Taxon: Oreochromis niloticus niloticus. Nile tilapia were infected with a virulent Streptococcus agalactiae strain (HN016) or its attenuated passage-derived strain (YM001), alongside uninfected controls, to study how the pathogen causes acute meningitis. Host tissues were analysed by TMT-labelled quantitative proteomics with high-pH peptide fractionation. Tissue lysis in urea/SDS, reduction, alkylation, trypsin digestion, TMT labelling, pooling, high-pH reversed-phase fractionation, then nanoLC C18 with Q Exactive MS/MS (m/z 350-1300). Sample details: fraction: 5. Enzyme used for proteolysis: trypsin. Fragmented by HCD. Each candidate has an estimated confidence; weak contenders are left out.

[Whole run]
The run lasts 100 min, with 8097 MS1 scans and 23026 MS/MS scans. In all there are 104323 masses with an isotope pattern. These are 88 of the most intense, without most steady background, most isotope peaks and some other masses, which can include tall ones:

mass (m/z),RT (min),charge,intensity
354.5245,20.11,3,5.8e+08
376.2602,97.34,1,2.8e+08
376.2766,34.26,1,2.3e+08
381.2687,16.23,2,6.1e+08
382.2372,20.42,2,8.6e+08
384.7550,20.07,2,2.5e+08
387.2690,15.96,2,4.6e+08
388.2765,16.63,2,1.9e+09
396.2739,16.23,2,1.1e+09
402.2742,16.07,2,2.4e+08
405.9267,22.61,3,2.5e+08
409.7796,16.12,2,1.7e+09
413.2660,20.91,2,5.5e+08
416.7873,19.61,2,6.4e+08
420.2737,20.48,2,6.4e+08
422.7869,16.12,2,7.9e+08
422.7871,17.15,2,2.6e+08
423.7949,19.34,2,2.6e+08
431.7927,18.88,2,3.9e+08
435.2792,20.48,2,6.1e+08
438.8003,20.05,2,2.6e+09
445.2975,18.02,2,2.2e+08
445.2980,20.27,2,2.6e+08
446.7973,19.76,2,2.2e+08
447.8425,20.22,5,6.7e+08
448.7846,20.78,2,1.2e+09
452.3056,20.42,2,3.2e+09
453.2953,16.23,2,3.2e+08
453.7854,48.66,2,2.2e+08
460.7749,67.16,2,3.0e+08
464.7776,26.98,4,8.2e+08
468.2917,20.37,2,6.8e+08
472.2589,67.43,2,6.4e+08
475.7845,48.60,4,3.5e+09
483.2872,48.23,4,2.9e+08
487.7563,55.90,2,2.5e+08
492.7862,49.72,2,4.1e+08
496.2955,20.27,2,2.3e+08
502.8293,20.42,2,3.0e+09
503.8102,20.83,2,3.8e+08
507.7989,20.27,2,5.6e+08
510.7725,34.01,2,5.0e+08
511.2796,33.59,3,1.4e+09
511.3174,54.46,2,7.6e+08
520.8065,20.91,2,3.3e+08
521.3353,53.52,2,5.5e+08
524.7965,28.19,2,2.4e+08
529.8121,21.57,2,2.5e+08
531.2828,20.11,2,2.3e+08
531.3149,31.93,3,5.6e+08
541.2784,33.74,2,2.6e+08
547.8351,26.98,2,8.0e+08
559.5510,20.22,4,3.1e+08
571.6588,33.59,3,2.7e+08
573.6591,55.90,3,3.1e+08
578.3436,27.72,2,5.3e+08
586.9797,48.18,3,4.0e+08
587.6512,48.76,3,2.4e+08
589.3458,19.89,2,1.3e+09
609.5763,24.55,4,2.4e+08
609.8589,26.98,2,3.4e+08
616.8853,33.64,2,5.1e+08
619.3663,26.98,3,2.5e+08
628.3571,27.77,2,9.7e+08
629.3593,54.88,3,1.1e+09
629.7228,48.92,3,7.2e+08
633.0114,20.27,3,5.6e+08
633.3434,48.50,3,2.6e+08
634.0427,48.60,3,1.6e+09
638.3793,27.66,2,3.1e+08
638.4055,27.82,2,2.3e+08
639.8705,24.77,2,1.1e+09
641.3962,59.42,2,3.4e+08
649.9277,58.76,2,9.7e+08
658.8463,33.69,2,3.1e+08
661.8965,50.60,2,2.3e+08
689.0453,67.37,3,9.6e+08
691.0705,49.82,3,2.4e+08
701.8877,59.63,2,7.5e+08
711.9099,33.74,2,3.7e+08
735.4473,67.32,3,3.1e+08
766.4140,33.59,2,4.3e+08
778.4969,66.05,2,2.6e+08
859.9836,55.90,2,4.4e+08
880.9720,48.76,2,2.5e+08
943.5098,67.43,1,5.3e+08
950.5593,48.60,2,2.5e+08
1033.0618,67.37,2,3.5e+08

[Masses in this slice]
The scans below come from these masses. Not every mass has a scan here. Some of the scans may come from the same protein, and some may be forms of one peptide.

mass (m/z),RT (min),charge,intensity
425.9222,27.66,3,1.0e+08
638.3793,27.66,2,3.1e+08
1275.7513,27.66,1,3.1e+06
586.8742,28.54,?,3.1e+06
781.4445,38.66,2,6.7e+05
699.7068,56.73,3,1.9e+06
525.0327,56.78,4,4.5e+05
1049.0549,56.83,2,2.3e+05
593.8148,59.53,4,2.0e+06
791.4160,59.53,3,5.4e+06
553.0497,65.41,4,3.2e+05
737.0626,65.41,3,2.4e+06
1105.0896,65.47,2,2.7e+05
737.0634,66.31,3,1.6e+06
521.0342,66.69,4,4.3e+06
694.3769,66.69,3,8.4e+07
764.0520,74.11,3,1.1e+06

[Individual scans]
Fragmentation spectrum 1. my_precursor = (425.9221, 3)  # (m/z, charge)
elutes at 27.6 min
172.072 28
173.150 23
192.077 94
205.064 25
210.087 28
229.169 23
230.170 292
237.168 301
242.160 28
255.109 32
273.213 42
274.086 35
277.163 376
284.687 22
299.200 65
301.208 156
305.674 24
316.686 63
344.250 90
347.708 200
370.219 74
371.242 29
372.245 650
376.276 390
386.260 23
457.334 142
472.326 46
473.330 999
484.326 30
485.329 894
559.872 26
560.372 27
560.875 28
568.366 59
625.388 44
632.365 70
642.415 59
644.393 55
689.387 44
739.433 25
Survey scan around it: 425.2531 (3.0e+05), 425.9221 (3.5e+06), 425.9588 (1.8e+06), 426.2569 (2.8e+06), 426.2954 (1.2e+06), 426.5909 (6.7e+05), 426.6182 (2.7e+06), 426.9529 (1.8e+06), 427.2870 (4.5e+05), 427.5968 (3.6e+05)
Ions assigned: {"376.276": "y1+", "473.330": "y2+", "237.168": "y2++", "644.393": "y4+", "301.208": "b1+", "372.245": "b2+", "485.329": "b3+", "632.365": "b4+", "689.387": "b5+", "568.366": "b4-CH4SO+", "625.388": "b5-CH4SO+", "739.433": "b6-CH4SO+", "273.213": "a1+", "344.250": "a2+", "457.334": "a3+", "172.072": "GN internal", "205.064": "M(+15.99)G internal", "230.170": "tag ion"}
Candidate sequences:
#1 (+229.16)-AAIM(+15.99)GNPK(+229.16)	very high, 99%
Source protein: Hemoglobin subunit epsilon 1 (HBE1, A0A669DNM1) (or a close relative)

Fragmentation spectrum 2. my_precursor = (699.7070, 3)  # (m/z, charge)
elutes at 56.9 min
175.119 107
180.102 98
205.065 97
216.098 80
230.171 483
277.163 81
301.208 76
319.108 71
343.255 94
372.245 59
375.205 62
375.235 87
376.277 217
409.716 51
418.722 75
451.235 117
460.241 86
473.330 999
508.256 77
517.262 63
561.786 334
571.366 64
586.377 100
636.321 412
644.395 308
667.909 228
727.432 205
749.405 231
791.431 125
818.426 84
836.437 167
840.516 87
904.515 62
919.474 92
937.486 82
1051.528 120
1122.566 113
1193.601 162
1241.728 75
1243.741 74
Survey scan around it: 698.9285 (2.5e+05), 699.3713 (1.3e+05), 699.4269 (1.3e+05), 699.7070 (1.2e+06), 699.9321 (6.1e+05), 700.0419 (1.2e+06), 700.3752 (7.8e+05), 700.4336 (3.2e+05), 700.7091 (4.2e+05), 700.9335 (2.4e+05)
Compared with scan 1, this peptide measures about 821.35 Da heavier. Shared peaks include that scan's y1+, y2+ and y4+. Shifted by that mass: that scan's b1+ to 1122.566 (b9+ here), b2+ to 1193.601 (b10+ here).
Ions assigned: {"376.277": "y1+", "473.330": "y2+", "644.395": "y4+", "791.431": "y5+", "904.515": "y6+", "636.321": "b4+", "749.405": "b5+", "836.437": "b6+", "937.486": "b7+", "1051.528": "b8+", "1122.566": "b9+", "1193.601": "b10+", "727.432": "y5-CH4SO+", "840.516": "y6-CH4SO+", "818.426": "b6-H2O+", "919.474": "b7-H2O+", "205.065": "M(+15.99)G internal", "216.098": "TN internal", "319.108": "M(+15.99)GN internal", "230.171": "tag ion"}
Candidate sequences:
#1 (+229.16)-SFGDLSTNAAIM(+15.99)GNPK(+229.16)	very high, 99%
Source protein: Hemoglobin subunit epsilon 1 (HBE1, A0A669DNM1) (or a close relative)

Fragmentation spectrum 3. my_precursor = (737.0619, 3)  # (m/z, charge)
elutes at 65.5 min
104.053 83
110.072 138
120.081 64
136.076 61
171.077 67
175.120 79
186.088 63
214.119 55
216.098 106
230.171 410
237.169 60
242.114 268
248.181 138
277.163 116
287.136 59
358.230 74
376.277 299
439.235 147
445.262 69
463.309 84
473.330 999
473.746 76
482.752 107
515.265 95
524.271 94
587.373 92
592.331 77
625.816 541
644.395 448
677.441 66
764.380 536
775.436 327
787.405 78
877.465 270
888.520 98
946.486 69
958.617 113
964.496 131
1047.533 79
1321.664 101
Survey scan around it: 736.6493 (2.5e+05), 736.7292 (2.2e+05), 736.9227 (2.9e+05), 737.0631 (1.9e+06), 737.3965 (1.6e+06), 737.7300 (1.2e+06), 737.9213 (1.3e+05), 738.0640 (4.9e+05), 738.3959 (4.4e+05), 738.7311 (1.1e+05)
Against scan 2, the neutral mass is about 112.06 Da heavier. Shared peaks include scan 2's y1+, y2+ and y4+.
Ions assigned: {"376.277": "y1+", "473.330": "y2+", "237.169": "y2++", "587.373": "y3+", "644.395": "y4+", "775.436": "y5+", "888.520": "y6+", "358.230": "b1+", "445.262": "b2+", "592.331": "b3+", "764.380": "b5+", "877.465": "b6+", "964.496": "b7+", "1321.664": "b11+", "946.486": "b7-H2O+", "1047.533": "b8-H2O+", "186.088": "NA internal", "216.098": "TN internal", "287.136": "TNA internal", "104.053": "immonium M", "120.081": "immonium F", "230.171": "tag ion"}
Candidate sequences:
#1 (+229.16)-QSFGDLSTNAAIMGNPK(+229.16)	very high, 99%
Source protein: Hemoglobin subunit epsilon 1 (HBE1, A0A669DNM1) (or a close relative)

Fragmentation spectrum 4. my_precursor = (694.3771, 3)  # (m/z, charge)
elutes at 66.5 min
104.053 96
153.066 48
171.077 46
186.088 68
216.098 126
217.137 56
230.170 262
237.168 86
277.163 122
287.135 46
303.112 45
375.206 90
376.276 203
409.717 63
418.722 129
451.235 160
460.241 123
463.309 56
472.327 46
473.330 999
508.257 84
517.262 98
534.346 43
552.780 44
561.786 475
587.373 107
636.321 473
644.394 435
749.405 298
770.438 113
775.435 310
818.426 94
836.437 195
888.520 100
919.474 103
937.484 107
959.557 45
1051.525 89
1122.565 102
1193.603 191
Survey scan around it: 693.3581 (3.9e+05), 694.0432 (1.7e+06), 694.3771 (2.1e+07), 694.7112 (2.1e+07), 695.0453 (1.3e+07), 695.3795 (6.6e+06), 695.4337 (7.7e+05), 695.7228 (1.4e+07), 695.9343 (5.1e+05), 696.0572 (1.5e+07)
Compared with scan 2, this peptide measures about 15.99 Da lighter. Shared peaks include that scan's b6+, b7+, b8+, b9+, b10+, y1+, y2+ and y4+. Shifted by that mass: that scan's y5+ to 775.435, y6+ to 888.520.
Ions assigned: {"376.276": "y1+", "473.330": "y2+", "237.168": "y2++", "587.373": "y3+", "644.394": "y4+", "775.435": "y5+", "888.520": "y6+", "959.557": "y7+", "636.321": "b4+", "749.405": "b5+", "836.437": "b6+", "937.484": "b7+", "1051.525": "b8+", "1122.565": "b9+", "1193.603": "b10+", "818.426": "b6-H2O+", "919.474": "b7-H2O+", "186.088": "NA internal", "216.098": "TN internal", "287.135": "TNA internal", "303.112": "MGN internal", "104.053": "immonium M", "230.170": "tag ion"}
Candidate sequences:
#1 (+229.16)-SFGDLSTNAAIMGNPK(+229.16)	very high, 99%
Source protein: Hemoglobin subunit epsilon 1 (HBE1, A0A669DNM1) (or a close relative)

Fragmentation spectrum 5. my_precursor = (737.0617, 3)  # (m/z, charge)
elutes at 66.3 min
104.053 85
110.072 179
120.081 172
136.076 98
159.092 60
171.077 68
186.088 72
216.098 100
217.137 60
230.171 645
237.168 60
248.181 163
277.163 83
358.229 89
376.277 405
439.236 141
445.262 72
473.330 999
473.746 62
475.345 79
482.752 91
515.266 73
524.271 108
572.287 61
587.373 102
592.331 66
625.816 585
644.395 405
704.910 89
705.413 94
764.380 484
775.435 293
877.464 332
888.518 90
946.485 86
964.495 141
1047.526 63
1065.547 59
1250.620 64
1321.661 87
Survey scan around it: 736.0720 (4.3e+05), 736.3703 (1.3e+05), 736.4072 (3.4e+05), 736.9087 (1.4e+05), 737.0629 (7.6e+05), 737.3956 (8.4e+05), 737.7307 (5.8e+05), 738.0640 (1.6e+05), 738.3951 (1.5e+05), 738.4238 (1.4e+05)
Same precursor as scan 3. Recurring here: scan 3's b11+, y1+, y2+, y2++, y3+, y4+, y5+ and y6+.
Ions assigned: {"376.277": "y1+", "473.330": "y2+", "237.168": "y2++", "587.373": "y3+", "644.395": "y4+", "775.435": "y5+", "888.518": "y6+", "358.229": "b1+", "445.262": "b2+", "592.331": "b3+", "764.380": "b5+", "877.464": "b6+", "964.495": "b7+", "1065.547": "b8+", "1250.620": "b10+", "1321.661": "b11+", "946.485": "b7-H2O+", "1047.526": "b8-H2O+", "186.088": "NA internal", "216.098": "TN internal", "104.053": "immonium M", "120.081": "immonium F", "230.171": "tag ion"}
Candidate sequences:
#1 (+229.16)-QSFGDLSTNAAIMGNPK(+229.16)	very high, 99%
Source protein: Hemoglobin subunit epsilon 1 (HBE1, A0A669DNM1) (or a close relative)

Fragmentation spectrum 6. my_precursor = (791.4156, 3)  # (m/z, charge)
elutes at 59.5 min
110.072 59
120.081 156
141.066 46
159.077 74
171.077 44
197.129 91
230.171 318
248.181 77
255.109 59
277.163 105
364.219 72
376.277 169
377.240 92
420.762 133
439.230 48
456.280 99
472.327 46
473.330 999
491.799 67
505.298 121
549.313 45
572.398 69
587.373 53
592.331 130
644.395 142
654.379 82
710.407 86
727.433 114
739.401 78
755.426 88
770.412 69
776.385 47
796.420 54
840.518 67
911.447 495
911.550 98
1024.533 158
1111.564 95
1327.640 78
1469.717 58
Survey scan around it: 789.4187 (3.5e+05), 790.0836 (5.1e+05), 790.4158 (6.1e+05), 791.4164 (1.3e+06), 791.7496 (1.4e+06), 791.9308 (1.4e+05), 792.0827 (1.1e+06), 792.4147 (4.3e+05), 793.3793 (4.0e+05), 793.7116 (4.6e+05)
Compared with scan 2, the neutral mass is about 275.13 Da heavier. Recurring here: scan 2's y1+, y2+ and y4+. Moved by the same mass: that scan's b4+ to 911.447 (b6+ here), b5+ to 1024.533 (b7+ here), b6+ to 1111.564 (b8+ here).
Ions assigned: {"376.277": "y1+", "473.330": "y2+", "587.373": "y3+", "644.395": "y4+", "377.240": "b1+", "505.298": "b2+", "592.331": "b3+", "739.401": "b4+", "796.420": "b5+", "911.447": "b6+", "1024.533": "b7+", "1111.564": "b8+", "727.433": "y5-CH4SO+", "840.518": "y6-CH4SO+", "911.550": "y7-CH4SO+", "120.081": "immonium F", "230.171": "tag ion"}
Candidate sequences:
#1 (+229.16)-FQSFGDLSTNAAIM(+15.99)GNPK(+229.16)	very high, 99%
Source protein: Hemoglobin subunit epsilon 1 (HBE1, A0A669DNM1) (or a close relative)

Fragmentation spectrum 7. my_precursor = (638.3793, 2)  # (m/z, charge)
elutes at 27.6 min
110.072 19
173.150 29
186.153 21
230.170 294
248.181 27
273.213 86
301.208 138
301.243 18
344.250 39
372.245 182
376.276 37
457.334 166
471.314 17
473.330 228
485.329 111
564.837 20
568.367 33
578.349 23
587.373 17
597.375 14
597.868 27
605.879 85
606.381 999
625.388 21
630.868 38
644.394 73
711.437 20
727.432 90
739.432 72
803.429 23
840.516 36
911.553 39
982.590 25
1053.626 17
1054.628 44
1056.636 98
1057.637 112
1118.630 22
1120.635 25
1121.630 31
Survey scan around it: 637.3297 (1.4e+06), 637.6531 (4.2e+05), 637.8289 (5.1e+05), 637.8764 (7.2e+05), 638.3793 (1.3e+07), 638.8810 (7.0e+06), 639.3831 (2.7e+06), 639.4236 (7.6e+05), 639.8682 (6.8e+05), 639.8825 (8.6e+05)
Same neutral mass as scan 1, at another charge and at about the same time. Shared peaks include that scan's b1+, b2+, b3+, y1+, y2+ and y4+.
Ions assigned: {"376.276": "y1+", "473.330": "y2+", "587.373": "y3+", "644.394": "y4+", "301.208": "b1+", "372.245": "b2+", "485.329": "b3+", "803.429": "b6+", "727.432": "y5-CH4SO+", "840.516": "y6-CH4SO+", "911.553": "y7-CH4SO+", "568.367": "b4-CH4SO+", "625.388": "b5-CH4SO+", "739.432": "b6-CH4SO+", "273.213": "a1+", "344.250": "a2+", "457.334": "a3+", "606.381": "parent-CH4SO++", "230.170": "tag ion"}
Candidate sequences:
#1 (+229.16)-AAIM(+15.99)GNPK(+229.16)	very high, 99%
Source protein: Hemoglobin subunit epsilon 1 (HBE1, A0A669DNM1) (or a close relative)

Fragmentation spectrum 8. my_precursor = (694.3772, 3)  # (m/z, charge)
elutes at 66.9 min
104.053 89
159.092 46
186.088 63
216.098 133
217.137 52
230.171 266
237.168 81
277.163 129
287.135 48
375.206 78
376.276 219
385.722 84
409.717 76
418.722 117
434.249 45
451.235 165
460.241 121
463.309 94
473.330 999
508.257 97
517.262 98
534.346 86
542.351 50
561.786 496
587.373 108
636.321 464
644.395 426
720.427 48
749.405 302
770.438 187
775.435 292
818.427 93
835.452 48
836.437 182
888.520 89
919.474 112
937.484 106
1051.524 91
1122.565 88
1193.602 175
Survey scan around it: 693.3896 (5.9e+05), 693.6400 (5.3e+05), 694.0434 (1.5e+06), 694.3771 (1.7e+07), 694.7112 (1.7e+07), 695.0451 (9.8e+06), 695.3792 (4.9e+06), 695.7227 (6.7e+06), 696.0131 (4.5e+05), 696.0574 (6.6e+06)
Same precursor as scan 4 and at about the same time. Shared peaks include that scan's b10+, y1+, y2+, y2++, y3+, y4+, y5+ and y6+.
Ions assigned: {"376.276": "y1+", "473.330": "y2+", "237.168": "y2++", "587.373": "y3+", "644.395": "y4+", "775.435": "y5+", "888.520": "y6+", "636.321": "b4+", "749.405": "b5+", "836.437": "b6+", "937.484": "b7+", "1051.524": "b8+", "1122.565": "b9+", "1193.602": "b10+", "818.427": "b6-H2O+", "919.474": "b7-H2O+", "186.088": "NA internal", "216.098": "TN internal", "287.135": "TNA internal", "104.053": "immonium M", "230.171": "tag ion"}
Candidate sequences:
#1 (+229.16)-SFGDLSTNAAIMGNPK(+229.16)	very high, 99%
Source protein: Hemoglobin subunit epsilon 1 (HBE1, A0A669DNM1) (or a close relative)

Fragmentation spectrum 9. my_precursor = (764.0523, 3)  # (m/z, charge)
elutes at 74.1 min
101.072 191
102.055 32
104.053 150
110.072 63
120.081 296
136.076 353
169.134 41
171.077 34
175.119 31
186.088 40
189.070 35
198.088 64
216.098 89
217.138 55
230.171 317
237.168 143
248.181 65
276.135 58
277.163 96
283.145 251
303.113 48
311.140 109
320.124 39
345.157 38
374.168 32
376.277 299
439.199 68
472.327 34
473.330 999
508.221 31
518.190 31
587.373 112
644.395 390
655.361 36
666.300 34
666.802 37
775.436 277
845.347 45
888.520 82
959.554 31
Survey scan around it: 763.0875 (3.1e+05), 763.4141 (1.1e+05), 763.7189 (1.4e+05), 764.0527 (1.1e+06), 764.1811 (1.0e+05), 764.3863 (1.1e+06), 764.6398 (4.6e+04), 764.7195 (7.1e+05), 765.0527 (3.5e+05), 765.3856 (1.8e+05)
Relative to scan 3, the neutral mass is about 80.97 Da heavier. Shared peaks include scan 3's y1+, y2+, y2++, y3+, y4+, y5+ and y6+. Moved by the same mass: scan 3's b1+ to 439.199 (b3+ here), b5+ to 845.347 (b7+ here).
Ions assigned: {"376.277": "y1+", "473.330": "y2+", "237.168": "y2++", "587.373": "y3+", "644.395": "y4+", "775.436": "y5+", "888.520": "y6+", "959.554": "y7+", "311.140": "b2+", "439.199": "b3+", "845.347": "b7+", "508.221": "b4-H2O+", "283.145": "a2+", "186.088": "NA internal", "189.070": "MG internal", "198.088": "QS-H2O internal", "216.098": "QS internal", "276.135": "FQ internal", "303.113": "MGN internal", "320.124": "FGD internal", "374.168": "STNA internal", "101.072": "immonium Q", "104.053": "immonium M", "120.081": "immonium F", "136.076": "immonium Y", "230.171": "tag ion"}
Candidate sequences:
#1 YFQSFGDLSTNAAIMGNPK(+229.16)	very high, 99%
Source protein: Hemoglobin subunit epsilon 1 (HBE1, A0A669DNM1) (or a close relative)

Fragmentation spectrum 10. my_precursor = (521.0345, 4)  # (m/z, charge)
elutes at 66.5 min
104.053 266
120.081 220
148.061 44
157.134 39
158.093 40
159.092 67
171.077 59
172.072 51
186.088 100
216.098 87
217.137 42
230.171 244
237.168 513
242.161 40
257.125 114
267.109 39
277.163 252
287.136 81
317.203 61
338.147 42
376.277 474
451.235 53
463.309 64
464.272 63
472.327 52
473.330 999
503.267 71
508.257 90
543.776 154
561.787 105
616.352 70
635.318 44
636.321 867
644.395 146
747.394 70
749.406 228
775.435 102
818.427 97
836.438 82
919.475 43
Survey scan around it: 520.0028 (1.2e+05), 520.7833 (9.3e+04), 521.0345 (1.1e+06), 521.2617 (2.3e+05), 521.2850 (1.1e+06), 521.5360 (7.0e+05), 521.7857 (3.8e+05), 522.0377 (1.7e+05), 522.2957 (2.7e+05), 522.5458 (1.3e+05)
Same neutral mass as scan 4, in a different charge state and at about the same time. Shared peaks include scan 4's b4+, b5+, b6+, y1+, y2+, y2++, y4+ and y5+.
Ions assigned: {"376.277": "y1+", "473.330": "y2+", "237.168": "y2++", "644.395": "y4+", "775.435": "y5+", "317.203": "b1+", "464.272": "b2+", "636.321": "b4+", "749.406": "b5+", "836.438": "b6+", "818.427": "b6-H2O+", "919.475": "b7-H2O+", "158.093": "NA-CO internal", "172.072": "GN internal", "186.088": "NA internal", "216.098": "TN internal", "257.125": "NAA internal", "287.136": "TNA internal", "104.053": "immonium M", "120.081": "immonium F", "230.171": "tag ion"}
Candidate sequences:
#1 (+229.16)-SFGDLSTNAAIMGNPK(+229.16)	very high, 99%
Source protein: Hemoglobin subunit epsilon 1 (HBE1, A0A669DNM1) (or a close relative)

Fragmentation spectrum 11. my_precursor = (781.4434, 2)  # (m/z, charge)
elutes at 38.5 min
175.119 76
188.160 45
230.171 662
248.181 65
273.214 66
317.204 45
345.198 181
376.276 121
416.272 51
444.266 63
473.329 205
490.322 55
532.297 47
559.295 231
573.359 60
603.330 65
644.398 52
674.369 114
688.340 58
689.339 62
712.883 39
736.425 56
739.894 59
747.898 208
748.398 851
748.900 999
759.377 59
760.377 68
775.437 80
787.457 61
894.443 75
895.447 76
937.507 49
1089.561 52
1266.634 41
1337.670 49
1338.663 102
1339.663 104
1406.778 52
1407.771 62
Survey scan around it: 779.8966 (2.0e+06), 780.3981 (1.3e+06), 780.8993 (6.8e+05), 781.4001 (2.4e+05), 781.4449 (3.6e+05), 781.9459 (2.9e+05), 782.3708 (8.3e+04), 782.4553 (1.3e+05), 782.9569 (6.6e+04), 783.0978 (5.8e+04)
Compared with scan 10, the neutral mass is about 519.24 Da lighter. The peaks in common include that scan's b1+, y1+, y2+, y4+ and y5+.
Ions assigned: {"376.276": "y1+", "473.329": "y2+", "644.398": "y4+", "775.437": "y5+", "317.204": "b1+", "532.297": "b3+", "603.330": "b4+", "674.369": "b5+", "787.457": "b6+", "1089.561": "b9+", "230.171": "tag ion"}
Candidate sequences:
#1 (+229.16)-STNAAIMGNPK(+229.16)	very high, 99%
Source protein: Hemoglobin subunit epsilon 1 (HBE1, A0A669DNM1) (or a close relative)

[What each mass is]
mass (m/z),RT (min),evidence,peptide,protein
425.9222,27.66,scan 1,(+229.16)-AAIM(+15.99)GNPK(+229.16),HBE1 (or a close relative)
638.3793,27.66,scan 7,(+229.16)-AAIM(+15.99)GNPK(+229.16),HBE1 (or a close relative)
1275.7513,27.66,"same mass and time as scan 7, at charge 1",(+229.16)-AAIM(+15.99)GNPK(+229.16),HBE1 (or a close relative)
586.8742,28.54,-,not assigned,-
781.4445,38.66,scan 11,(+229.16)-STNAAIMGNPK(+229.16),HBE1 (or a close relative)
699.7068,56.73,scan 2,(+229.16)-SFGDLSTNAAIM(+15.99)GNPK(+229.16),HBE1 (or a close relative)
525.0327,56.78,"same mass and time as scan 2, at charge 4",(+229.16)-SFGDLSTNAAIM(+15.99)GNPK(+229.16),HBE1 (or a close relative)
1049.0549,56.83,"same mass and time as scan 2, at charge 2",(+229.16)-SFGDLSTNAAIM(+15.99)GNPK(+229.16),HBE1 (or a close relative)
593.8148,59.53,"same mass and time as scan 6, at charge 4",(+229.16)-FQSFGDLSTNAAIM(+15.99)GNPK(+229.16),HBE1 (or a close relative)
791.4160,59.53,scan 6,(+229.16)-FQSFGDLSTNAAIM(+15.99)GNPK(+229.16),HBE1 (or a close relative)
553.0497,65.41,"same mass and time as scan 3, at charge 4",(+229.16)-QSFGDLSTNAAIMGNPK(+229.16),HBE1 (or a close relative)
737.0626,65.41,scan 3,(+229.16)-QSFGDLSTNAAIMGNPK(+229.16),HBE1 (or a close relative)
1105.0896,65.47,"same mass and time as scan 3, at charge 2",(+229.16)-QSFGDLSTNAAIMGNPK(+229.16),HBE1 (or a close relative)
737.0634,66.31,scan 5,(+229.16)-QSFGDLSTNAAIMGNPK(+229.16),HBE1 (or a close relative)
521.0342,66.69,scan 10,(+229.16)-SFGDLSTNAAIMGNPK(+229.16),HBE1 (or a close relative)
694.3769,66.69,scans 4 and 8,(+229.16)-SFGDLSTNAAIMGNPK(+229.16),HBE1 (or a close relative)
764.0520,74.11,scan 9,YFQSFGDLSTNAAIMGNPK(+229.16),HBE1 (or a close relative)

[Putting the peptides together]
- Scans 1, 2, 3, 4, 5, 6, 7, 8, 9, 10 and 11: 6 peptides of Hemoglobin subunit epsilon 1 (HBE1, A0A669DNM1). These scans cover residues 42-60 of its 148 residues.